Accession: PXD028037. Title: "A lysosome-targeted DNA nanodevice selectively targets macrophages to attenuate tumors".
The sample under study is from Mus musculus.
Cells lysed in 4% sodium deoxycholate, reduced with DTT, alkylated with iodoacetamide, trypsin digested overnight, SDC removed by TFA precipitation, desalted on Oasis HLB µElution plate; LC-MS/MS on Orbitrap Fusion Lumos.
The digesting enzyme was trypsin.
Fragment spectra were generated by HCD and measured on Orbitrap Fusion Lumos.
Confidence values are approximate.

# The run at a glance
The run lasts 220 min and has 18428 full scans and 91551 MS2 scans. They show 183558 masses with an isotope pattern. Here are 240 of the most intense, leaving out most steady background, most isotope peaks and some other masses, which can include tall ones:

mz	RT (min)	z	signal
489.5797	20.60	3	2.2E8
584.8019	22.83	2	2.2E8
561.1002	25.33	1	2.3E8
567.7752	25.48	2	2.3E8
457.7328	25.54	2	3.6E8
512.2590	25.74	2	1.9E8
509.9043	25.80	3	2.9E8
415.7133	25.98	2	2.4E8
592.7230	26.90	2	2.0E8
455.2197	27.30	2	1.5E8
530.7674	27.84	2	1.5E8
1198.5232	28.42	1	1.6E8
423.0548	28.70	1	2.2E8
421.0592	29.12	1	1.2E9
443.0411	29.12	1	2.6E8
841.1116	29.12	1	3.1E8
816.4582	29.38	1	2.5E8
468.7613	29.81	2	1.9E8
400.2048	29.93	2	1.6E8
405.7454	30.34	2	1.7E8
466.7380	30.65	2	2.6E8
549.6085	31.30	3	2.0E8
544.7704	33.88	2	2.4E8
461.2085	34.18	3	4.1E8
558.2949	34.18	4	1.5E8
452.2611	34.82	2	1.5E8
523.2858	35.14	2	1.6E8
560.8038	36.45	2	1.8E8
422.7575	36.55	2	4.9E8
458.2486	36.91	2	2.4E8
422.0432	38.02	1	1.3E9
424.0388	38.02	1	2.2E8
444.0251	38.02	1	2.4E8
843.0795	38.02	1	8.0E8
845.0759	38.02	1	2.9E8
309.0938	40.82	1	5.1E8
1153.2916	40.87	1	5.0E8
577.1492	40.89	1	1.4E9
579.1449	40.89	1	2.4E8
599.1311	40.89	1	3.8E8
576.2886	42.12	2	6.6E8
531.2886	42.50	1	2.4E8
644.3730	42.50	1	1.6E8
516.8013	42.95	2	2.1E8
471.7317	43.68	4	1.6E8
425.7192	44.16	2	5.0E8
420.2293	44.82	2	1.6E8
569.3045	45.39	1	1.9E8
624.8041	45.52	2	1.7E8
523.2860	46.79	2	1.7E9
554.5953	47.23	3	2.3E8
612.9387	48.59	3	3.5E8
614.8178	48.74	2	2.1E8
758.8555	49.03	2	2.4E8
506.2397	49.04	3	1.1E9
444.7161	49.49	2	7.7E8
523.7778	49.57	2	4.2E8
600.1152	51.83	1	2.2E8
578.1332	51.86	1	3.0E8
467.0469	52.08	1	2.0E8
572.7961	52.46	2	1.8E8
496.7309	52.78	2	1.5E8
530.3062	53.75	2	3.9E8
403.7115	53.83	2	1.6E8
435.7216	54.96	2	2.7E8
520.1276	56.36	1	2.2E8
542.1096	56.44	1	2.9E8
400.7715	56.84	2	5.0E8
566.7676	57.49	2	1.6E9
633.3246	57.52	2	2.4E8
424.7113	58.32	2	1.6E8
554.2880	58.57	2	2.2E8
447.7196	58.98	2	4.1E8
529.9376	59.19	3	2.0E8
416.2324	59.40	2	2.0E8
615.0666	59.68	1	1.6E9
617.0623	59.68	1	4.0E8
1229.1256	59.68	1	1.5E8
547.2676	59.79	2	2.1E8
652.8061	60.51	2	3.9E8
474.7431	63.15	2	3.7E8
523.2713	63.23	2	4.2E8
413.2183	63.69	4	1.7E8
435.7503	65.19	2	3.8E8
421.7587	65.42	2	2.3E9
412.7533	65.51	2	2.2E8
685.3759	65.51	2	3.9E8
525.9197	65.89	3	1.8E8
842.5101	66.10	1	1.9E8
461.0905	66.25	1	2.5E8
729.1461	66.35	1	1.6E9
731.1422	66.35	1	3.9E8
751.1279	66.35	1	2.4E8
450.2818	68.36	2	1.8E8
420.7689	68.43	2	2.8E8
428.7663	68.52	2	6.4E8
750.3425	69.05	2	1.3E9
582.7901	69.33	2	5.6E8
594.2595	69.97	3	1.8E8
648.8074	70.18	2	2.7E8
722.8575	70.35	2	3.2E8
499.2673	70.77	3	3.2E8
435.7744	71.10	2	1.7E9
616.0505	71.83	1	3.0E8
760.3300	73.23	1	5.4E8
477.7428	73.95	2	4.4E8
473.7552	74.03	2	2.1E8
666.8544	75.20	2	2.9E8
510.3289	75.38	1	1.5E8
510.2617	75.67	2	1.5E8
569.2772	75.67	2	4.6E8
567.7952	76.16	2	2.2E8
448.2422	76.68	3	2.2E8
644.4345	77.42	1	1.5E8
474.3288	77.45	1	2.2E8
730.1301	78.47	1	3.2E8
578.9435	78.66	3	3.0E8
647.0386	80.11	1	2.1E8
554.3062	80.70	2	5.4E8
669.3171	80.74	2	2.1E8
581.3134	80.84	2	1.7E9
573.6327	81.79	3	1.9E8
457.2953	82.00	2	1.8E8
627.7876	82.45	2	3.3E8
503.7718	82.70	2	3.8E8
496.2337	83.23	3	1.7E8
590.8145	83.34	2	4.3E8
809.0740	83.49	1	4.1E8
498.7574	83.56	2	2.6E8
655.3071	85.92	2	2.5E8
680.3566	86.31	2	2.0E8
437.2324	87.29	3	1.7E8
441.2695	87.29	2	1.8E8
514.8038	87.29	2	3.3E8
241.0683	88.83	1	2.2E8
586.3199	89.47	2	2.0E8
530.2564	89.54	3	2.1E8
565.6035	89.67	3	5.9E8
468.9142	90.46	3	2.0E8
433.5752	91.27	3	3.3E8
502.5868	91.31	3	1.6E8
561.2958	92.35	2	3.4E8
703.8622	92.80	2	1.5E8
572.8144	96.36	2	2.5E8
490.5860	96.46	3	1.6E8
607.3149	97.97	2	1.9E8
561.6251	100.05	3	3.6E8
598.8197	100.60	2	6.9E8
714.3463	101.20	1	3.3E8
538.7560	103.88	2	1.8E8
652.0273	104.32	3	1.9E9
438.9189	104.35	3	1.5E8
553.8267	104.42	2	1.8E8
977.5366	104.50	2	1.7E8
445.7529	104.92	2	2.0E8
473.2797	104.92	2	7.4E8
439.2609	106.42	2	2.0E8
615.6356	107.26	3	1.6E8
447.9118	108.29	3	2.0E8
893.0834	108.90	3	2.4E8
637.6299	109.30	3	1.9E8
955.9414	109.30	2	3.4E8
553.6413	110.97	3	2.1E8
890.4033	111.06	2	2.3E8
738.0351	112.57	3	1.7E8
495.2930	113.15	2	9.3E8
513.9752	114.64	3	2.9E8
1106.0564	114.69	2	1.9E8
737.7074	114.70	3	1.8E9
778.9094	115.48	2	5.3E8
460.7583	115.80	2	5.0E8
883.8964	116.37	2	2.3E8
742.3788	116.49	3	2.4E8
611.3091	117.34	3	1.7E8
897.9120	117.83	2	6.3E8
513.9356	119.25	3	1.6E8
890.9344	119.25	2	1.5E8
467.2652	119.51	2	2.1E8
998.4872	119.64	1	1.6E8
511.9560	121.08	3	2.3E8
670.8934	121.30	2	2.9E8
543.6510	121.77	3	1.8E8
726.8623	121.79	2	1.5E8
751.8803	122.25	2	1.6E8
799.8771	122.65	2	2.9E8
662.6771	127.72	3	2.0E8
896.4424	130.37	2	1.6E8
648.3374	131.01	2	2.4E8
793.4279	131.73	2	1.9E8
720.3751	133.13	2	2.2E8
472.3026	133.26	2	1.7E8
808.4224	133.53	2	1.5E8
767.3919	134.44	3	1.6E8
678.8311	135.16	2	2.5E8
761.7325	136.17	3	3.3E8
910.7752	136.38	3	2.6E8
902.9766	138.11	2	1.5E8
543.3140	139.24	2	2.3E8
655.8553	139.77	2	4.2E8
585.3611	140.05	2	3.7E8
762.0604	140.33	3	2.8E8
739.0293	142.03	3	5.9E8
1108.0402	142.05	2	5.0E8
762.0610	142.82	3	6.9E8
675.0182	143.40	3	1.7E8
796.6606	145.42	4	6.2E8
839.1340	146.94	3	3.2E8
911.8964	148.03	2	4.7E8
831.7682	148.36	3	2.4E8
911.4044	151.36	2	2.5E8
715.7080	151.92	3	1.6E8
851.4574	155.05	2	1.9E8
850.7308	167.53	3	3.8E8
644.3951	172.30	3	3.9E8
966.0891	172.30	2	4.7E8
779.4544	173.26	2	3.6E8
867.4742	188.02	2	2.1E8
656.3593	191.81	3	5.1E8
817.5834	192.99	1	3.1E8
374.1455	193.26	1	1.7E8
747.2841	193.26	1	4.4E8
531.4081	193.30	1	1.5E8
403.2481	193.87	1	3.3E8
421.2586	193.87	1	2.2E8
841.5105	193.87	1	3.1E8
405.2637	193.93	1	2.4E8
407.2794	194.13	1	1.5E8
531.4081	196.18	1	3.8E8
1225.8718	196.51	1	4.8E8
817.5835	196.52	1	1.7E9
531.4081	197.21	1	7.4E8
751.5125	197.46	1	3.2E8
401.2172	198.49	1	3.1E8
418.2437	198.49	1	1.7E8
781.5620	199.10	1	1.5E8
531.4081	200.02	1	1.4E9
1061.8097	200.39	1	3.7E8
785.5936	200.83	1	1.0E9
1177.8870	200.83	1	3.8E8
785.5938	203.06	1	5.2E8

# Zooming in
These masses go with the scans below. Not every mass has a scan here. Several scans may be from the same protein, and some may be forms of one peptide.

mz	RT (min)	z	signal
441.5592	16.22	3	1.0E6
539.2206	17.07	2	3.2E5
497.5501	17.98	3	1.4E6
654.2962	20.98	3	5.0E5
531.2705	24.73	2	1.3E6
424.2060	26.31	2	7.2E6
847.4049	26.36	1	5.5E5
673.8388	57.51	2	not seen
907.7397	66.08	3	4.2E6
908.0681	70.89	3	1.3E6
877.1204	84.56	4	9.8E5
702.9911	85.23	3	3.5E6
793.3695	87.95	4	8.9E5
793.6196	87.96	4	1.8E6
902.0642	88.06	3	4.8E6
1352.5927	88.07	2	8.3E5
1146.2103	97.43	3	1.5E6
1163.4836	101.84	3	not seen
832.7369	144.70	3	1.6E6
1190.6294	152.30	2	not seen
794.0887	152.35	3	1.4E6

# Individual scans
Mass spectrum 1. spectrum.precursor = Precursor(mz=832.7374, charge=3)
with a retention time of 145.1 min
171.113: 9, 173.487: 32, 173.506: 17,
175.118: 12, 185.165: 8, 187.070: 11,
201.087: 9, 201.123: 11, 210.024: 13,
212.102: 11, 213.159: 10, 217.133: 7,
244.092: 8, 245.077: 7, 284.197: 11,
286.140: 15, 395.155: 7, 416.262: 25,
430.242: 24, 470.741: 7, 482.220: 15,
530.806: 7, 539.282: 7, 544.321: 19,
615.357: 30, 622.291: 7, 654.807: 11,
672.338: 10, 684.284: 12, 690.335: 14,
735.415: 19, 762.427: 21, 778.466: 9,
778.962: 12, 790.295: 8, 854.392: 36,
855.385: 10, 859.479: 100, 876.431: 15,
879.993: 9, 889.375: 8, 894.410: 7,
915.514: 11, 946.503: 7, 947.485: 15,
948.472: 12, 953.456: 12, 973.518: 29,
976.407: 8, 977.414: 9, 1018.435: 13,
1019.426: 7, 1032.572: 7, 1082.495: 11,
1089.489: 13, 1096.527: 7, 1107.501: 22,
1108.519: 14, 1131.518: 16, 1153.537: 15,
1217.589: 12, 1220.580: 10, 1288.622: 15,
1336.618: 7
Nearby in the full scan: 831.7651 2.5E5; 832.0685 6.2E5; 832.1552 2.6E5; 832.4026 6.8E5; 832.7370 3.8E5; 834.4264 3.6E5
Suggested sequence: LAENSASSEELLVAEVGISDYGDK (prob. 0.90)
Source protein: Endoplasmic reticulum resident protein 29 (Erp29, P57759)
Annotation:
- y4, 482.220
- y6, 684.284
- y8, 854.392
- y9, 953.456
- y10, 1082.495
- y11, 1153.537
- b9, 889.375
- b10, 1018.435
- b11, 1131.518
Probable second peptide in the scan: IVSGHLQPNLVDLC[Carbamidomethyl]ASVAELDDK (3+, m/z 831.76): b2 213.159, y6 690.335, b7 735.415, y8 876.431, y10 1107.501, y11 1220.580

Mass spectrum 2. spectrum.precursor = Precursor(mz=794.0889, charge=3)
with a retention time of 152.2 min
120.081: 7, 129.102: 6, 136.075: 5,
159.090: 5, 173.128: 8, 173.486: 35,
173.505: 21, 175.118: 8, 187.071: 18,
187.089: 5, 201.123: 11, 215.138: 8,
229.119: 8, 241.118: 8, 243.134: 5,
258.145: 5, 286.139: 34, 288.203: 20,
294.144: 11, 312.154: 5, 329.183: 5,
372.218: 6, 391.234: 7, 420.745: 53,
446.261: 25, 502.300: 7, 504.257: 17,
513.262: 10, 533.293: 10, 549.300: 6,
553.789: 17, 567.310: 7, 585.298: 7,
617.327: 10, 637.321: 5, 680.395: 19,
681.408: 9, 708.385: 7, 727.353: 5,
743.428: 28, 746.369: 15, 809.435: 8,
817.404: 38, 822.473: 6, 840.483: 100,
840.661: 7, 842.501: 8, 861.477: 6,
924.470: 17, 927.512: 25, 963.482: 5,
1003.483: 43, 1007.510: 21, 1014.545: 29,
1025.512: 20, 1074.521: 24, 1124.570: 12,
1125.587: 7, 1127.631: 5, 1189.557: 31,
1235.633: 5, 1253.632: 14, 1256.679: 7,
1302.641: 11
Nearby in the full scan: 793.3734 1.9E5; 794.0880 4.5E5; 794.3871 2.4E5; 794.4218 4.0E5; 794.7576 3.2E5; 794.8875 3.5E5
Suggested sequence: TPSPLALEDTVELSSPPLSPTTK (prob. 0.98)
Source protein: Lymphocyte-specific protein 1 (Lsp1, P19973)
Annotation:
- y4, 446.261
- y5, 533.293
- y7, 743.428
- y7^2, 372.218
- y8, 840.483
- y8^2, 420.745
- y9, 927.512
- y10, 1014.545
- y11, 1127.631
- y12, 1256.679
- b3, 286.139
- b6, 567.310
- b7, 680.395
- b8, 809.435
- b9, 924.470
- b10, 1025.512
- b11, 1124.570
- b12, 1253.632
- y1-H2O, 129.102
- y8-H2O, 822.473
- b6-H2O, 549.300
- b10-H2O, 1007.510
- a3, 258.145
- internal-TV-CO, 173.128
- internal-TV, 201.123
- internal-LE-CO, 215.138
- internal-VE, 229.119
- internal-LE, 243.134

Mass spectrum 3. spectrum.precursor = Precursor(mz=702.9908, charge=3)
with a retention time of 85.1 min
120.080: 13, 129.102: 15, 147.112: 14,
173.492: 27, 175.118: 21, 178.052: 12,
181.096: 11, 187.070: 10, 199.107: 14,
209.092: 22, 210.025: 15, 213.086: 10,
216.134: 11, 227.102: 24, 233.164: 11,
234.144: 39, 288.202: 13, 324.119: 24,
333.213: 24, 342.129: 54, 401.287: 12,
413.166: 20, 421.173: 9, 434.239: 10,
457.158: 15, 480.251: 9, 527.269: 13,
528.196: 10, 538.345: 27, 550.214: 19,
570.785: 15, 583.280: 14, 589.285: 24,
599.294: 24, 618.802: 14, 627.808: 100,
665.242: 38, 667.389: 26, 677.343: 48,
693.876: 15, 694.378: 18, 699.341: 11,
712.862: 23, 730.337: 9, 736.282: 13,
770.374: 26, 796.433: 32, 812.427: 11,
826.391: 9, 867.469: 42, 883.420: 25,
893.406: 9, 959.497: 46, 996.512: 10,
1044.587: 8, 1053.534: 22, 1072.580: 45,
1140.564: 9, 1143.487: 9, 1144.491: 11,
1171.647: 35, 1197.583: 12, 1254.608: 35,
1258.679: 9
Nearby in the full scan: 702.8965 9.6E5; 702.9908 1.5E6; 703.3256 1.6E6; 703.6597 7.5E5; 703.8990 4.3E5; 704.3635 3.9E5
Suggested sequence: EPDPEDAVGGSGEAEEHLIR (prob. 0.99)
Source protein: Lymphocyte-specific protein 1 (Lsp1, P19973)
Annotation:
- y1, 175.118
- y2, 288.202
- y3, 401.287
- y4, 538.345
- y5, 667.389
- y6, 796.433
- y7, 867.469
- y7^2, 434.239
- y8, 996.512
- y9, 1053.534
- y9^2, 527.269
- y10, 1140.564
- y10^2, 570.785
- y11, 1197.583
- y11^2, 599.294
- y12, 1254.608
- y12^2, 627.808
- y13^2, 677.343
- y14^2, 712.862
- y15^2, 770.374
- y17^2, 883.420
- y17^3, 589.285
- b2, 227.102
- b3, 342.129
- y12-H2O^2, 618.802
- b2-H2O, 209.092
- b3-H2O, 324.119
- b4-H2O, 421.173
- b5-H2O, 550.214
- b6-H2O, 665.242
- b7-H2O, 736.282
- a2, 199.107
- internal-DA, 187.070
- internal-PD, 213.086
- internal-PEDA, 413.166
- internal-DPED, 457.158

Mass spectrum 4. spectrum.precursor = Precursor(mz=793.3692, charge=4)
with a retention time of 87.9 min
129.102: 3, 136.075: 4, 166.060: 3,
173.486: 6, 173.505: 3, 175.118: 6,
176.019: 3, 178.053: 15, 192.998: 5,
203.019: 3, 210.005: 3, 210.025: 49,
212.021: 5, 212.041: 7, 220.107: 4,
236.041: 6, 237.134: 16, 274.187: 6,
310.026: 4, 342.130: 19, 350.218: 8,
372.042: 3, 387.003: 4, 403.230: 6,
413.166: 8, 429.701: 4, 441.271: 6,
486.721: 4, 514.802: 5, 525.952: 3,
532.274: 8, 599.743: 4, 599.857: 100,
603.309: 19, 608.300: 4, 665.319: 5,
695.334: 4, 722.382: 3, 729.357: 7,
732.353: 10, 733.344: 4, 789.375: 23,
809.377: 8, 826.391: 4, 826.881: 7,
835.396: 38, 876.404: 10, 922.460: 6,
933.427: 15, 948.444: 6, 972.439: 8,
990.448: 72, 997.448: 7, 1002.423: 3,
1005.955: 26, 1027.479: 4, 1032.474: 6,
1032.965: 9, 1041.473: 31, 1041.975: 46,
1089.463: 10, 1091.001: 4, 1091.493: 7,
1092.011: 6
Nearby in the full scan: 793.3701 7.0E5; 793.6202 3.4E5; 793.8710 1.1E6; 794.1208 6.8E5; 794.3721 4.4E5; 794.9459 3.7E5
Suggested sequence: VHLEESNLSYREPDPEDAVGGSGEAEEVR (prob. 0.99)
Source protein: a variant or close relative of Lymphocyte-specific protein 1 (Lsp1, P19973)
Annotation:
- y1, 175.118
- y2, 274.187
- y3, 403.230
- y4, 532.274
- y5, 603.309
- y6, 732.353
- y7, 789.375
- y8, 876.404
- y9, 933.427
- y10, 990.448
- b2, 237.134
- b3, 350.218
- b5, 608.300
- b6, 695.334
- b7, 809.377
- b8, 922.460
- b12^2, 729.357
- b14^2, 835.396
- b16^2, 948.444
- b17^2, 1005.955
- b18^2, 1041.473
- b19^2, 1091.001
- y8-H2O^2, 429.701
- y10-H2O, 972.439
- y10-H2O^2, 486.721
- b14-H2O^2, 826.391
- b14-NH3^2, 826.881
- b17-NH3^2, 997.448
- b18-H2O^2, 1032.474
- b18-NH3^2, 1032.965
- internal-EPD, 342.130
- internal-PEDA, 413.166
- immonium Y, 136.075
- b18^2 isotope, 1041.975

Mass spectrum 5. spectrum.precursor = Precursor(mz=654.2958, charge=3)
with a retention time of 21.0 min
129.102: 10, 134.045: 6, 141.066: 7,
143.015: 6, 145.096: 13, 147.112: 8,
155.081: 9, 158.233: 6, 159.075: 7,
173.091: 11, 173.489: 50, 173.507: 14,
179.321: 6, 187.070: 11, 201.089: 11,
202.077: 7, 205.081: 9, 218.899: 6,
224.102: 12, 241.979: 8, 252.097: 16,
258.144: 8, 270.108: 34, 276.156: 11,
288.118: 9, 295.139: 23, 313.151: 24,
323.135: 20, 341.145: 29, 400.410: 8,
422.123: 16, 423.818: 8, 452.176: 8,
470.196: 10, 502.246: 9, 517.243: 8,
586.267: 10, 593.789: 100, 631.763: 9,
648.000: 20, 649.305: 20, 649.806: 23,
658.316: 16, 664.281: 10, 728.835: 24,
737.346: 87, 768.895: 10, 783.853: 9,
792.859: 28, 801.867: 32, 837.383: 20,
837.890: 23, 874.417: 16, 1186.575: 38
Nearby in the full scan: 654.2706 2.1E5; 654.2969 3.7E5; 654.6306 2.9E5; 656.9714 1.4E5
Suggested sequence: EGTAEGTEPSQSERPEEK (prob. 0.99)
Source protein: Lymphocyte-specific protein 1 (Lsp1, P19973)
Annotation:
- y1, 147.112
- y2, 276.156
- y4, 502.246
- y7, 874.417
- y10, 1186.575
- y10^2, 593.789
- y11^2, 658.316
- y13^2, 737.346
- y14^2, 801.867
- y15^2, 837.383
- b2, 187.070
- b3, 288.118
- y1-H2O, 129.102
- y2-H2O, 258.144
- y11-H2O^2, 649.305
- y11-NH3^2, 649.806
- y13-NH3^2, 728.835
- y14-H2O^2, 792.859
- b3-H2O, 270.108
- b4-H2O, 341.145
- b5-H2O, 470.196
- a2, 159.075
- internal-TA-CO, 145.096
- internal-TA-H2O, 155.081
- internal-TA, 173.091
- internal-AE, 201.089
- internal-PSQ-H2O, 295.139
- internal-PSQ, 313.151
- y15^2 isotope, 837.890

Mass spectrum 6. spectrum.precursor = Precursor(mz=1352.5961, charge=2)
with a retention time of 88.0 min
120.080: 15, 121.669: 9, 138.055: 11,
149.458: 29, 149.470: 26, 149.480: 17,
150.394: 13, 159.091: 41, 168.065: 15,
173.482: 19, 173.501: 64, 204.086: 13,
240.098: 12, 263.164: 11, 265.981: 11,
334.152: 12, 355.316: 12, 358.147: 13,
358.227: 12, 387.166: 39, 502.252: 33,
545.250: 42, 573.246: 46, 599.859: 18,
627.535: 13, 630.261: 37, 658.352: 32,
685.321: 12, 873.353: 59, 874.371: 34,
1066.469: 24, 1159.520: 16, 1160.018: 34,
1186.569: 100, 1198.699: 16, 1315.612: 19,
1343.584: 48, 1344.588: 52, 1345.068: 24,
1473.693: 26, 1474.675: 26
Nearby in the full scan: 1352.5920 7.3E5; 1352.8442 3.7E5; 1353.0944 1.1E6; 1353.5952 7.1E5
Suggested sequence: [Gln->pyro-Glu]-QQFWGNEGTAEGTEPSQSERPEEK (prob. 0.90)
Source protein: Lymphocyte-specific protein 1 (Lsp1, P19973)
Annotation:
- y4, 502.252
- y5, 658.352
- y10, 1186.569
- y11, 1315.612
- y13, 1473.693
- y20^2, 1066.469
- y21^2, 1159.520
- b2, 240.098
- b3, 387.166
- b4, 573.246
- b5, 630.261
- b7, 873.353
- a4, 545.250
- prec-H2O^2, 1343.584
- internal-FW, 334.152
- immonium F, 120.080
- immonium W, 159.091
- y21^2 isotope, 1160.018

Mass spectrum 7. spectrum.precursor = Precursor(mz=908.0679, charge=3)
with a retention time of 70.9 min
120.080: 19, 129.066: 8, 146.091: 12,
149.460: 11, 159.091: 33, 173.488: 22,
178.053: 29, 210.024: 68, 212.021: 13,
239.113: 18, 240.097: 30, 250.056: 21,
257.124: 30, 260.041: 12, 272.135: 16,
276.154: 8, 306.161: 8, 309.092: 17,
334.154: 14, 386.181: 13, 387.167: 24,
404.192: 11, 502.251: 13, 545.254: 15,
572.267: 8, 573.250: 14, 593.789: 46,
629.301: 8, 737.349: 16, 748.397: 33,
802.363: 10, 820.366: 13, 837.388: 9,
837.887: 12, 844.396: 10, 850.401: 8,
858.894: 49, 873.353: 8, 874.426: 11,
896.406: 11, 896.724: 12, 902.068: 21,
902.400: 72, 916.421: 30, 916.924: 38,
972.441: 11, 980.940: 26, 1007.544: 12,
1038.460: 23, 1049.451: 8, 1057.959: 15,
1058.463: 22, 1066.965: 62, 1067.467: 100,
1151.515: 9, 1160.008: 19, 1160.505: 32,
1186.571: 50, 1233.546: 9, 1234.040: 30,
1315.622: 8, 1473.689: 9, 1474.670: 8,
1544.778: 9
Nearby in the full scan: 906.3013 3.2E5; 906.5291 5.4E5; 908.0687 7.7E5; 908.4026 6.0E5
Relative to scan 6, this peptide measures about 18.00 Da heavier. The peaks in common include scan 6's y4, y10, y11 and y13.
Suggested sequence: QQFWGN[Deamidated]EGTAEGTEPSQSERPEEK (prob. 0.98)
Source protein: Lymphocyte-specific protein 1 (Lsp1, P19973)
Annotation:
- y2, 276.154
- y4, 502.251
- y7, 874.426
- y9^2, 545.254
- y10, 1186.571
- y10^2, 593.789
- y11, 1315.622
- y13, 1473.689
- y13^2, 737.349
- y15^2, 837.388
- y17^2, 916.421
- y18^2, 980.940
- y19^2, 1038.460
- y20^2, 1066.965
- y21^2, 1160.008
- y22^2, 1233.546
- b2, 257.124
- b3, 404.192
- b9, 1049.451
- y18-NH3^2, 972.441
- y20-H2O^2, 1057.959
- y20-NH3^2, 1058.463
- b2-H2O, 239.113
- b2-NH3, 240.097
- b3-H2O, 386.181
- b3-NH3, 387.167
- b4-H2O, 572.267
- b4-NH3, 573.250
- b7-H2O, 873.353
- prec-H2O^3, 902.068
- prec-NH3^3, 902.400
- internal-FW-CO, 306.161
- internal-FW, 334.154
- immonium F, 120.080
- immonium W, 159.091
- y15^2 isotope, 837.887
- y17^2 isotope, 916.924
- y20^2 isotope, 1067.467
- y21^2 isotope, 1160.505

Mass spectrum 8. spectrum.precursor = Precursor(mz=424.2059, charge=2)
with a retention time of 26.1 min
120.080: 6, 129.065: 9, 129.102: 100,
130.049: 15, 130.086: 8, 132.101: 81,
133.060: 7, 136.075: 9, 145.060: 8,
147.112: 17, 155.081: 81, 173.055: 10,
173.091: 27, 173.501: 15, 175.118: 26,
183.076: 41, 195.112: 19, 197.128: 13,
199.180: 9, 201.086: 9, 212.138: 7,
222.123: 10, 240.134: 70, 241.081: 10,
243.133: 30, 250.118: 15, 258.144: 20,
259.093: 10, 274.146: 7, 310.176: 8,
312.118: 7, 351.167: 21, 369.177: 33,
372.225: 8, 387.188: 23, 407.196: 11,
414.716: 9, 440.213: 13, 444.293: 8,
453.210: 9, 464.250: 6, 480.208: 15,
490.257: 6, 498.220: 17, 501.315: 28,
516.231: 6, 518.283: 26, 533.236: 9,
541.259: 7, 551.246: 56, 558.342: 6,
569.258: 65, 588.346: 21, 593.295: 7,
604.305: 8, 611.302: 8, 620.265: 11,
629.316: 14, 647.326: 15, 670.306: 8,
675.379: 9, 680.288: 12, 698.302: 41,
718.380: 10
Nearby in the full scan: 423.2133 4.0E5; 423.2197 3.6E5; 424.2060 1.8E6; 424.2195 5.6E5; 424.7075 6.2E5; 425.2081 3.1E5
Suggested sequence: EAEKEEL (prob. 0.95)
Source protein: Endoplasmic reticulum resident protein 29 (Erp29, P57759) (or a close relative)
Annotation:
- y1, 132.101
- y4, 518.283
- y5, 647.326
- b2, 201.086
- y2-H2O, 243.133
- y5-H2O, 629.316
- y6-NH3^2, 351.167
- b2-H2O, 183.076
- b3-H2O, 312.118
- b4-H2O, 440.213
- b5-H2O, 569.258
- b6-H2O, 698.302
- a2, 173.091
- internal-EKE-H2O, 369.177
- internal-EKE, 387.188
- internal-EKEE, 516.231

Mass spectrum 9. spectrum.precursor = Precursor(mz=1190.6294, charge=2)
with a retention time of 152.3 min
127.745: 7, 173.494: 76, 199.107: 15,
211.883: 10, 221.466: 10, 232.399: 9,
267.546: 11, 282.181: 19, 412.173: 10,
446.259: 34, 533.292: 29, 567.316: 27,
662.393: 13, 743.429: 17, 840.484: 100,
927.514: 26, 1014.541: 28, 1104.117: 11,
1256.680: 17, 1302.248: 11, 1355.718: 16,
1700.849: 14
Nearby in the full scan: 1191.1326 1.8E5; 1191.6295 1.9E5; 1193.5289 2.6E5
Same neutral mass as scan 2, at another charge and at about the same time. Recurring here: that scan's b6, y4, y5, y7, y8, y9, y10 and y12.
Suggested sequence: TPSPLALEDTVELSSPPLSPTTK (prob. 0.99)
Source protein: Lymphocyte-specific protein 1 (Lsp1, P19973)
Annotation:
- y4, 446.259
- y5, 533.292
- y7, 743.429
- y8, 840.484
- y9, 927.514
- y10, 1014.541
- y12, 1256.680
- y13, 1355.718
- y16, 1700.849
- b2, 199.107
- b6, 567.316
- b7-H2O, 662.393
- internal-PLA, 282.181

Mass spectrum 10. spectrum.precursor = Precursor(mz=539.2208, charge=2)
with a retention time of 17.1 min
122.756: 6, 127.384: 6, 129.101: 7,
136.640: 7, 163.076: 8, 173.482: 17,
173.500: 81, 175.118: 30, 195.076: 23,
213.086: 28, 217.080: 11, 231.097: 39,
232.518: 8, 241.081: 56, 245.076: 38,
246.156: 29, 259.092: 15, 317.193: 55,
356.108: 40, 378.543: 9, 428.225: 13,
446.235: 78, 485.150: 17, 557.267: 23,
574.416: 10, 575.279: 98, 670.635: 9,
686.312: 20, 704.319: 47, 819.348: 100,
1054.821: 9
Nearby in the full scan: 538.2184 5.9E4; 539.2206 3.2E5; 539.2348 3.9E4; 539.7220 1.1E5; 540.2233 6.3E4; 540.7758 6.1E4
Suggested sequence: EEDEEEAAR (prob. 0.99)
Source protein: Lymphocyte-specific protein 1 (Lsp1, P19973)
Annotation:
- y1, 175.118
- y2, 246.156
- y3, 317.193
- y4, 446.235
- y5, 575.279
- y6, 704.319
- y7, 819.348
- b2, 259.092
- y4-H2O, 428.225
- y5-H2O, 557.267
- y6-H2O, 686.312
- b2-H2O, 241.081
- b3-H2O, 356.108
- b4-H2O, 485.150
- a2, 231.097
- internal-ED-CO, 217.080
- internal-ED, 245.076

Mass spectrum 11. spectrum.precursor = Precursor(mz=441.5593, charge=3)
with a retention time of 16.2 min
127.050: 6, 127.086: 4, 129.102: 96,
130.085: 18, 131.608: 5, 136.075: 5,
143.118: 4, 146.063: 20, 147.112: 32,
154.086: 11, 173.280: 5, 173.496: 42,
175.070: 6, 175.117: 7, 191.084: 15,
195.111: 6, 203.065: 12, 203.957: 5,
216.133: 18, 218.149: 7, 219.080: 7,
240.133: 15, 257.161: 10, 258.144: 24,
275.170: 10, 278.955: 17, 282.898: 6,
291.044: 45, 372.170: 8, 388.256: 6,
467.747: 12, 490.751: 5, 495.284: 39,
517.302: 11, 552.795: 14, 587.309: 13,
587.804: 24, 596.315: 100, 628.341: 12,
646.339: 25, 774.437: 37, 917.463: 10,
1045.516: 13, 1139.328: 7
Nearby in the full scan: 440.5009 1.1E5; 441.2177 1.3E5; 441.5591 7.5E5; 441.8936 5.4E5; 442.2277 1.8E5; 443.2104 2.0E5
Suggested sequence: MSDSKKEELQK (prob. 0.99)
Source protein: Endoplasmic reticulum resident protein 29 (Erp29, P57759)
Annotation:
- y1, 147.112
- y2, 275.170
- y3, 388.256
- y4, 517.302
- y5, 646.339
- y6, 774.437
- y8^2, 495.284
- y9^2, 552.795
- y10^2, 596.315
- b2, 219.080
- y1-H2O, 129.102
- y1-NH3, 130.085
- y2-H2O, 257.161
- y2-NH3, 258.144
- y10-H2O^2, 587.309
- y10-NH3^2, 587.804
- a2, 191.084
- internal-SD-CO, 175.070
- internal-SD, 203.065
- internal-SK, 216.133

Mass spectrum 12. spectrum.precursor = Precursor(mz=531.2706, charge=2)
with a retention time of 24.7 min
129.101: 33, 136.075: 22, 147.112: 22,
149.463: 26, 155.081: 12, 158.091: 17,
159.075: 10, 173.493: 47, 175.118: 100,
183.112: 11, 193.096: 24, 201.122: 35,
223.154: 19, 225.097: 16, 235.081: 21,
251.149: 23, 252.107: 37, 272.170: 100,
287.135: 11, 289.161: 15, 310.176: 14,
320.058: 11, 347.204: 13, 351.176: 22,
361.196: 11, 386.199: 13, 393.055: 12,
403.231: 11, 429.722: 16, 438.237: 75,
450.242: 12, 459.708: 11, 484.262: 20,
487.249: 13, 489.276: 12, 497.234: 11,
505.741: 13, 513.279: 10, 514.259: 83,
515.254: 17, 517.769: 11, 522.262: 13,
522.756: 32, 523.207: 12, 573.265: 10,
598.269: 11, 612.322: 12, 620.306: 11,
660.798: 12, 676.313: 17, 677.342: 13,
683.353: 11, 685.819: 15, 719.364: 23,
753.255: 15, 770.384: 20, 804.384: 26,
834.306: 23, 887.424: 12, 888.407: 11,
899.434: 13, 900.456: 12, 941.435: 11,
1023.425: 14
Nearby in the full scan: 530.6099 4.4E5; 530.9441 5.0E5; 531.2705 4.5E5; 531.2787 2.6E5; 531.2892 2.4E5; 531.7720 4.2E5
Suggested sequence: ADRTESLNR (prob. 0.98)
Source protein: Lymphocyte-specific protein 1 (Lsp1, P19973)
Annotation:
- y1, 175.118
- y2, 289.161
- y4, 489.276
- y6, 719.364
- y7^2, 438.237
- b5, 573.265
- b5^2, 287.135
- b8, 887.424
- y1-NH3, 158.091
- y6-H2O^2, 351.176
- y7-NH3^2, 429.722
- a2, 159.075
- prec-H2O^2, 522.262
- prec-NH3^2, 522.756

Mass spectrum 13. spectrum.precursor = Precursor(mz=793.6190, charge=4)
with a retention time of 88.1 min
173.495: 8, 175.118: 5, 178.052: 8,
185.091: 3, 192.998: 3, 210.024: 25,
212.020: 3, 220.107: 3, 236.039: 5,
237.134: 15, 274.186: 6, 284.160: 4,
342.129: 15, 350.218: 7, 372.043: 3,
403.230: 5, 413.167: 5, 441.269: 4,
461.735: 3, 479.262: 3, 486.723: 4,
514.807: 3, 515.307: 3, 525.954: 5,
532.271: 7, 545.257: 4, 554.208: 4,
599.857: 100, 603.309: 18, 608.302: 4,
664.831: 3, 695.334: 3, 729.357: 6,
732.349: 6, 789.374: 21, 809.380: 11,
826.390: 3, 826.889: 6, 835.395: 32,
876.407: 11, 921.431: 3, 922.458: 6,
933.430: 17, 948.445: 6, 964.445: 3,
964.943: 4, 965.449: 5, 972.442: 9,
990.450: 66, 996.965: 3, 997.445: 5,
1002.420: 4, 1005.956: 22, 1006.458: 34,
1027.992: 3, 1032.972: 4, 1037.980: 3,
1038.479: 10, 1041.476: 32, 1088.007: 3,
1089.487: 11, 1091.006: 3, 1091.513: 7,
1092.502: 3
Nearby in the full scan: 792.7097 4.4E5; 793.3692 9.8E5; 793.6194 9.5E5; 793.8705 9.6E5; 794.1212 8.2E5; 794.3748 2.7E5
Suggested sequence: VHLEESNLSYREPDPEDAVGGSGEAEEVR isolated at M+1 (prob. 0.99)
Source protein: a variant or close relative of Lymphocyte-specific protein 1 (Lsp1, P19973)
Annotation:
- y1, 175.118
- y2, 274.186
- y3, 403.230
- y4, 532.271
- y5, 603.309
- y6, 732.349
- y7, 789.374
- y8, 876.407
- y9, 933.430
- y10, 990.450
- y11^2, 545.257
- b2, 237.134
- b3, 350.218
- b4, 479.262
- b5, 608.302
- b6, 695.334
- b7, 809.380
- b8, 922.458
- b8^2, 461.735
- b11^2, 664.831
- b12^2, 729.357
- b14^2, 835.395
- b16^2, 948.445
- b17^2, 1005.956
- b18^2, 1041.476
- b19^2, 1091.006
- y10-H2O, 972.442
- y10-H2O^2, 486.723
- b14-H2O^2, 826.390
- b14-NH3^2, 826.889
- b17-H2O^2, 996.965
- b17-NH3^2, 997.445
- b18-NH3^2, 1032.972
- internal-EPD, 342.129
- internal-PEDA, 413.167
- internal-PDPED, 554.208
- b17^2 isotope, 1006.458
- b19^2 isotope, 1091.513

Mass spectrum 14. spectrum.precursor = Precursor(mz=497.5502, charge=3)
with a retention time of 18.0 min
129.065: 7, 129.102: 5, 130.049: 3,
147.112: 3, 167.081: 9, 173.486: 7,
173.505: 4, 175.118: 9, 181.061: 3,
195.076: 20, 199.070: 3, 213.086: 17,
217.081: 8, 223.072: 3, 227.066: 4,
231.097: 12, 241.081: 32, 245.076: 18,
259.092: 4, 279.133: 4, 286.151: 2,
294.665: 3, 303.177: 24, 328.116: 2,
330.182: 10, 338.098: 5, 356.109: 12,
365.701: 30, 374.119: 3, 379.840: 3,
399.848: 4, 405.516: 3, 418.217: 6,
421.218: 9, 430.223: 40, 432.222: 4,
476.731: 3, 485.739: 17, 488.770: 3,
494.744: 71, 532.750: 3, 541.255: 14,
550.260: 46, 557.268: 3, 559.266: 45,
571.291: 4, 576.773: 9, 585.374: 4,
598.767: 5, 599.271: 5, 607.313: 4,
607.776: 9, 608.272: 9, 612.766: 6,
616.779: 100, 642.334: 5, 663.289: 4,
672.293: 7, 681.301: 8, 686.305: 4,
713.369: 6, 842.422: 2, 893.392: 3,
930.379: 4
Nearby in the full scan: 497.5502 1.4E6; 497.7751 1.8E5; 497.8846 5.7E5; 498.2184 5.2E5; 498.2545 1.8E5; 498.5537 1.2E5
Suggested sequence: EEDEEEAAREQR (prob. 0.99)
Source protein: Lymphocyte-specific protein 1 (Lsp1, P19973)
Annotation:
- y1, 175.118
- y2, 303.177
- y3, 432.222
- y4^2, 294.665
- y5^2, 330.182
- y6^2, 365.701
- y7^2, 430.223
- y8^2, 494.744
- y9^2, 559.266
- y10^2, 616.779
- y11^2, 681.301
- b2, 259.092
- b3, 374.119
- y2-NH3, 286.151
- y4-NH3, 571.291
- y5-NH3, 642.334
- y6-NH3, 713.369
- y7-H2O^2, 421.218
- y8-H2O^2, 485.739
- y9-H2O^2, 550.260
- y10-H2O^2, 607.776
- y11-H2O^2, 672.293
- b2-H2O, 241.081
- b3-H2O, 356.109
- a2, 231.097
- internal-ED-CO, 217.081
- internal-ED-H2O, 227.066
- internal-ED, 245.076
- y10-H2O^2 isotope, 608.272

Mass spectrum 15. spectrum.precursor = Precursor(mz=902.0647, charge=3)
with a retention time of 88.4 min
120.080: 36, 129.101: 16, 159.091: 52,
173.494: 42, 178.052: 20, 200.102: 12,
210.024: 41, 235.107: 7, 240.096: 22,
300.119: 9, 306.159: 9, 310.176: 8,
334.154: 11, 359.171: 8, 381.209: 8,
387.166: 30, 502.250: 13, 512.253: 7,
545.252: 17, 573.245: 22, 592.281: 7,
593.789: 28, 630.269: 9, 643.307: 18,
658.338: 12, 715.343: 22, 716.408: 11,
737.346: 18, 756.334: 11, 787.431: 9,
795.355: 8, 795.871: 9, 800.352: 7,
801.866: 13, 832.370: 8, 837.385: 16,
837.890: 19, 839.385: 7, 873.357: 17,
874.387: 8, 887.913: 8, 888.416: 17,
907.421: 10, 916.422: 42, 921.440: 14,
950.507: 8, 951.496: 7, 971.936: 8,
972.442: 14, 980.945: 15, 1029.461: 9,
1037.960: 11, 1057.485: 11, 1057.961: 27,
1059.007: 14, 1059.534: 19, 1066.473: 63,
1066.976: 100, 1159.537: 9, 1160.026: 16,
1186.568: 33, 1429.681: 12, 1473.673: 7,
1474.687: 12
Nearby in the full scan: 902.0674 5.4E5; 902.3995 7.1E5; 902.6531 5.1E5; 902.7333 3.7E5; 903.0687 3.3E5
The same neutral mass as scan 6, at another charge and at about the same time. Recurring here: scan 6's b3, b4, b5, b7, y4, y10, y13 and y20^2.
Suggested sequence: [Gln->pyro-Glu]-QQFWGNEGTAEGTEPSQSERPEEK (prob. 0.99)
Source protein: Lymphocyte-specific protein 1 (Lsp1, P19973)
Annotation:
- y4, 502.250
- y10, 1186.568
- y10^2, 593.789
- y13, 1473.673
- y13^2, 737.346
- y14^2, 801.866
- y15^2, 837.385
- y16^2, 887.913
- y17^2, 916.422
- y18^2, 980.945
- y19^2, 1037.960
- y20^2, 1066.473
- b2, 240.096
- b3, 387.166
- b4, 573.245
- b5, 630.269
- b7, 873.357
- y1-H2O, 129.101
- y17-H2O^2, 907.421
- y18-H2O^2, 971.936
- y19-NH3^2, 1029.461
- y20-NH3^2, 1057.961
- a3, 359.171
- a4, 545.252
- internal-FW-CO, 306.159
- internal-FW, 334.154
- immonium F, 120.080
- immonium W, 159.091
- y15^2 isotope, 837.890
- y16^2 isotope, 888.416
- y18-H2O^2 isotope, 972.442
- y20^2 isotope, 1066.976
- y13 isotope, 1474.687

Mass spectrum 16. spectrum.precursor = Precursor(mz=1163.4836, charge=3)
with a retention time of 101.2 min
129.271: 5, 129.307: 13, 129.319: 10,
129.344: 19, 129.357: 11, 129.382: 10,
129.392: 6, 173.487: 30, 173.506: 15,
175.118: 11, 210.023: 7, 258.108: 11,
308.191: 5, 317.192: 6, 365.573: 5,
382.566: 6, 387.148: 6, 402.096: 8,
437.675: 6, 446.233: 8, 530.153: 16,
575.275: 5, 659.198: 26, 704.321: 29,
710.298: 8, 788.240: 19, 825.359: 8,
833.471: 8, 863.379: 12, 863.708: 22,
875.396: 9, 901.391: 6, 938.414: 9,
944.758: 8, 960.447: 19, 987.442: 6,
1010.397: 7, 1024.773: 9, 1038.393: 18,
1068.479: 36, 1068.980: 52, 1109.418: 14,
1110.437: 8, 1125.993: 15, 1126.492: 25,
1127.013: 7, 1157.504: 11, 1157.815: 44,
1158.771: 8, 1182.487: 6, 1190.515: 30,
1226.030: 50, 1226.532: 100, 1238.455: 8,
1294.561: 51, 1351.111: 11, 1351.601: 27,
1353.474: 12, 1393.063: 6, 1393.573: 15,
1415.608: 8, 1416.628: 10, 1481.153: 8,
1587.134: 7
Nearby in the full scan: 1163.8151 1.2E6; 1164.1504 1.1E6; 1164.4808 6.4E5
Against scan 10, the neutral mass is about 2411.00 Da heavier. The peaks in common include scan 10's y1, y3, y4, y5 and y6.
Suggested sequence: C[Pyro-carbamidomethyl]EEQEELHAEDSEGLTTQWREEDEEEAAR (prob. 0.70)
Source protein: Lymphocyte-specific protein 1 (Lsp1, P19973), if the peptide is right
Annotation:
- y1, 175.118
- y3, 317.192
- y4, 446.233
- y5, 575.275
- y6, 704.321
- y11^2, 710.298
- y14^2, 875.396
- y16^2, 960.447
- y18^2, 1068.479
- y19^2, 1125.993
- y20^2, 1190.515
- y21^2, 1226.030
- y22^2, 1294.561
- y23^2, 1351.111
- y24^2, 1415.608
- b3, 402.096
- b4, 530.153
- b5, 659.198
- b6, 788.240
- b8, 1038.393
- b9, 1109.418
- b10, 1238.455
- b11, 1353.474
- b23^2, 1393.063
- prec-NH3^3, 1157.815
- internal-EQ, 258.108
- internal-EEQ, 387.148
- y18^2 isotope, 1068.980
- y19^2 isotope, 1126.492
- y21^2 isotope, 1226.532
- b23^2 isotope, 1393.573

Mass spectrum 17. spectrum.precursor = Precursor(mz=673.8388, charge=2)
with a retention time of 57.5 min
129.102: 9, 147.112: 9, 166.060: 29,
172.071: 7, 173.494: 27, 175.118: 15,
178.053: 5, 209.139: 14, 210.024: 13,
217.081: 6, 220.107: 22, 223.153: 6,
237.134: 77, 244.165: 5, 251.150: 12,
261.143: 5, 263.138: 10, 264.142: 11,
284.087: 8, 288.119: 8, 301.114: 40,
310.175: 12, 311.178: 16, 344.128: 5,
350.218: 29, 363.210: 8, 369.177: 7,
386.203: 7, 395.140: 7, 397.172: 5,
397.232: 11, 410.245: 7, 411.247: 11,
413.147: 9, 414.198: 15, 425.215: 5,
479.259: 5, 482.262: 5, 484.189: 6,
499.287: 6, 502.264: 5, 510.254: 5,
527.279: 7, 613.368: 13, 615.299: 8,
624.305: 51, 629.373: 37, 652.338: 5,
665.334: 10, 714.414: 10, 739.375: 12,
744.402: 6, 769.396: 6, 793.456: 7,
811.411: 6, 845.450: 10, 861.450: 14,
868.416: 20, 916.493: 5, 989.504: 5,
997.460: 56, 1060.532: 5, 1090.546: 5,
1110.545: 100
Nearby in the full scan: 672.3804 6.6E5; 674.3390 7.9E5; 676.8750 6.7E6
Relative to scan 4, the neutral mass is about 1823.78 Da lighter. Shared peaks include scan 4's b2, b3 and y1.
Suggested sequence: VHLEESNLSYR (prob. 0.99)
Source protein: Lymphocyte-specific protein 1 (Lsp1, P19973)
Annotation:
- y1, 175.118
- y3, 425.215
- y5, 652.338
- y6, 739.375
- y7, 868.416
- y8, 997.460
- y9, 1110.545
- y10^2, 624.305
- b2, 237.134
- b3, 350.218
- b4, 479.259
- y10-H2O^2, 615.299
- a2, 209.139
- prec-NH3^2, 665.334
- internal-ES, 217.081
- internal-HL-CO, 223.153
- internal-HL, 251.150

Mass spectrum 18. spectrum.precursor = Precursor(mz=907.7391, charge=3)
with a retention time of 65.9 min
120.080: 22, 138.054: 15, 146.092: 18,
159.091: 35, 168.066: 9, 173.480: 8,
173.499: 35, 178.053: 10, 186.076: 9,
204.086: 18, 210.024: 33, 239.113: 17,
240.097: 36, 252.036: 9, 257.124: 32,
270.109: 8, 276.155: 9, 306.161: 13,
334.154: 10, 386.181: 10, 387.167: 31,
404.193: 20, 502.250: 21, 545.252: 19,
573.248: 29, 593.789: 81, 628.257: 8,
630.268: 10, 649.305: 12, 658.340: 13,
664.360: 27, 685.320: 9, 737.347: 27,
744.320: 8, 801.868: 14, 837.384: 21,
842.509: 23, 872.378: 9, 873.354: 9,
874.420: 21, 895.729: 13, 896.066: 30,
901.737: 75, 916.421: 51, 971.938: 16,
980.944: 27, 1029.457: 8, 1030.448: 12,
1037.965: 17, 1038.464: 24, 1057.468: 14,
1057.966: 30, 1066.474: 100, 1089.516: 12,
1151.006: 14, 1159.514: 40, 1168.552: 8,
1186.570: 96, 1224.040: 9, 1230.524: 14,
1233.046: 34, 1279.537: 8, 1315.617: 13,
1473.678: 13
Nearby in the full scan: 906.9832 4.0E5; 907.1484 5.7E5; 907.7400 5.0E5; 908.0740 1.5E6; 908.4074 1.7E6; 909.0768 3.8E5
Compared with scan 7, this peptide measures about 0.99 Da lighter. Recurring here: that scan's y10, y10^2, y11, y13, y13^2, y15^2, y17^2 and y18^2. Moved by the same mass, divided by the ion's charge: that scan's y19^2 to 1037.965, y20^2 to 1066.474, y21^2 to 1159.514, y22^2 to 1233.046.
Suggested sequence: QQFWGNEGTAEGTEPSQSERPEEK (prob. 0.99)
Source protein: Lymphocyte-specific protein 1 (Lsp1, P19973)
Annotation:
- y2, 276.155
- y4, 502.250
- y7, 874.420
- y9, 1089.516
- y10, 1186.570
- y10^2, 593.789
- y11, 1315.617
- y13, 1473.678
- y13^2, 737.347
- y14^2, 801.868
- y15^2, 837.384
- y17^2, 916.421
- y18^2, 980.944
- y19^2, 1037.965
- y20^2, 1066.474
- y21^2, 1159.514
- y22^2, 1233.046
- b2, 257.124
- b3, 404.193
- y10-H2O, 1168.552
- y11-H2O^2, 649.305
- y18-H2O^2, 971.938
- y19-NH3^2, 1029.457
- y20-H2O^2, 1057.468
- y20-NH3^2, 1057.966
- y21-NH3^2, 1151.006
- y22-H2O^2, 1224.040
- b2-H2O, 239.113
- b2-NH3, 240.097
- b3-H2O, 386.181
- b3-NH3, 387.167
- b4-NH3, 573.248
- b5-NH3, 630.268
- b6-NH3, 744.320
- b7-H2O, 872.378
- b7-NH3, 873.354
- b9-H2O, 1030.448
- b11-H2O, 1230.524
- b23-NH3^2, 1279.537
- prec-H2O^3, 901.737
- internal-FW-CO, 306.161
- internal-FW, 334.154
- immonium F, 120.080
- immonium W, 159.091
- y19^2 isotope, 1038.464

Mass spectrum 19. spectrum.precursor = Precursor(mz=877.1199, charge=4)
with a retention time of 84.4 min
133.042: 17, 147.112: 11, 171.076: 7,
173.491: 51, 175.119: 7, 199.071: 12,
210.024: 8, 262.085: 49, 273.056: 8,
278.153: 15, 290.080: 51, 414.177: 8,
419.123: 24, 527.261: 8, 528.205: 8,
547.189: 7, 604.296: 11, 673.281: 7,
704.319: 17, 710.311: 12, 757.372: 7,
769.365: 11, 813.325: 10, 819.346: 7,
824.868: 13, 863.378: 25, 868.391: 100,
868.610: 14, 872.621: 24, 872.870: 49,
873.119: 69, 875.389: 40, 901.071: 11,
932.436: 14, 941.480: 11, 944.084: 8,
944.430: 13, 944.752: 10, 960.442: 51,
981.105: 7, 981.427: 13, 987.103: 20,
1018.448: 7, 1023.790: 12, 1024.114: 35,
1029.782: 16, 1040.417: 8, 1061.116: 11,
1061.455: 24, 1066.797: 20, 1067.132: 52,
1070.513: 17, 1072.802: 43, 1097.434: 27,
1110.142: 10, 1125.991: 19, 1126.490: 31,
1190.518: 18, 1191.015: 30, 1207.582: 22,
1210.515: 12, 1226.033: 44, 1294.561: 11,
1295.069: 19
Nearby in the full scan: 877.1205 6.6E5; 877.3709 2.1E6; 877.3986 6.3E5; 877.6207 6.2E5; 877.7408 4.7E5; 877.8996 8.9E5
Relative to scan 10, this peptide measures about 2428.02 Da heavier. Recurring here: scan 10's y1, y6 and y7.
Suggested sequence: C[Carbamidomethyl]EEQEELHAEDSEGLTTQWREEDEEEAAR (prob. 0.99)
Source protein: Lymphocyte-specific protein 1 (Lsp1, P19973)
Annotation:
- y1, 175.119
- y6, 704.319
- y7, 819.346
- y11^2, 710.311
- y13^2, 824.868
- y14^2, 875.389
- y16^2, 960.442
- y19^2, 1125.991
- y20^2, 1190.518
- y21^2, 1226.033
- y22^2, 1294.561
- y22^3, 863.378
- y23^3, 901.071
- y24^3, 944.084
- y25^3, 987.103
- y26^3, 1029.782
- y27^3, 1072.802
- b2, 290.080
- b3, 419.123
- b4, 547.189
- b8^2, 528.205
- a1, 133.042
- a2, 262.085
- prec-H2O^4, 872.621
- prec-NH3^4, 872.870
- prec-NH3^4 isotope, 873.119
- y19^2 isotope, 1126.490
- y20^2 isotope, 1191.015
- y22^2 isotope, 1295.069

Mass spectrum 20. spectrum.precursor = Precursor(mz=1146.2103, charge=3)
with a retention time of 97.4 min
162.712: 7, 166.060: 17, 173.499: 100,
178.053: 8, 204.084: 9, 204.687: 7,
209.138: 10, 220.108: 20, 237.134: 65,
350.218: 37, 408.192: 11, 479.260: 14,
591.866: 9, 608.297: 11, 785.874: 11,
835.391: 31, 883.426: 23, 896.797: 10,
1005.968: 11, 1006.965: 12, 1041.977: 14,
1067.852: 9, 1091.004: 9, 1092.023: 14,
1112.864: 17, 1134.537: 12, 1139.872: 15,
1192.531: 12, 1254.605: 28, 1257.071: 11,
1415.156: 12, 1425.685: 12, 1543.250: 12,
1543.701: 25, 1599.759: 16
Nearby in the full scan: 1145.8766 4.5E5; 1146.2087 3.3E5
Suggested sequence: VHLEESNLSYREPDPEDAVGGSGEAEEHLIR isolated at M+2 (prob. 0.90)
Source protein: Lymphocyte-specific protein 1 (Lsp1, P19973)
Annotation:
- y12, 1254.605
- y17^2, 883.426
- y23^2, 1257.071
- b2, 237.134
- b3, 350.218
- b4, 479.260
- b5, 608.297
- b14^2, 835.391
- b19^2, 1091.004
- a2, 209.138
- prec-NH3^3, 1139.872

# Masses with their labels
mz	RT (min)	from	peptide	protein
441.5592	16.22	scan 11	MSDSKKEELQK	Erp29
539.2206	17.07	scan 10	EEDEEEAAR	Lsp1
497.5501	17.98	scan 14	EEDEEEAAREQR	Lsp1
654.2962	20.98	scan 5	EGTAEGTEPSQSERPEEK	Lsp1
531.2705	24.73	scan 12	ADRTESLNR	Lsp1
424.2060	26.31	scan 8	EAEKEEL	Erp29 (or a close relative)
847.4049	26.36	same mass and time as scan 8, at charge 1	EAEKEEL	Erp29 (or a close relative)
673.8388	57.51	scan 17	VHLEESNLSYR	Lsp1
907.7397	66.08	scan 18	QQFWGNEGTAEGTEPSQSERPEEK	Lsp1
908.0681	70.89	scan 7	QQFWGN[Deamidated]EGTAEGTEPSQSERPEEK	Lsp1
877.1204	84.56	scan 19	C[Carbamidomethyl]EEQEELHAEDSEGLTTQWREEDEEEAAR	Lsp1
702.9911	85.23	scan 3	EPDPEDAVGGSGEAEEHLIR	Lsp1
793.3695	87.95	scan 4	VHLEESNLSYREPDPEDAVGGSGEAEEVR	a variant or close relative of Lsp1
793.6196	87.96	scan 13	VHLEESNLSYREPDPEDAVGGSGEAEEVR isolated at M+1	a variant or close relative of Lsp1
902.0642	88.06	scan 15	[Gln->pyro-Glu]-QQFWGNEGTAEGTEPSQSERPEEK	Lsp1
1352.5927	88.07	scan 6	[Gln->pyro-Glu]-QQFWGNEGTAEGTEPSQSERPEEK	Lsp1
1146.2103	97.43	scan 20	VHLEESNLSYREPDPEDAVGGSGEAEEHLIR isolated at M+2	Lsp1
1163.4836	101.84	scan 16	C[Pyro-carbamidomethyl]EEQEELHAEDSEGLTTQWREEDEEEAAR (uncertain)	Lsp1, if the peptide is right
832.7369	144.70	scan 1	LAENSASSEELLVAEVGISDYGDK	Erp29
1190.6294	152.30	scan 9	TPSPLALEDTVELSSPPLSPTTK	Lsp1
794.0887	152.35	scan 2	TPSPLALEDTVELSSPPLSPTTK	Lsp1

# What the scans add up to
- Scans 1, 8 and 11: 3 peptides of Endoplasmic reticulum resident protein 29 (Erp29, P57759). These scans cover residues 78-101, 234-244 and 256-262 of its 262 residues. 1 of the peptides could also come from a close relative.
- Scans 2, 3, 4, 5, 6, 7, 9, 10, 12, 13, 14, 15, 17, 18, 19 and 20: 11 peptides of Lymphocyte-specific protein 1 (Lsp1, P19973) or of its close relatives. Scan 16 may belong here too.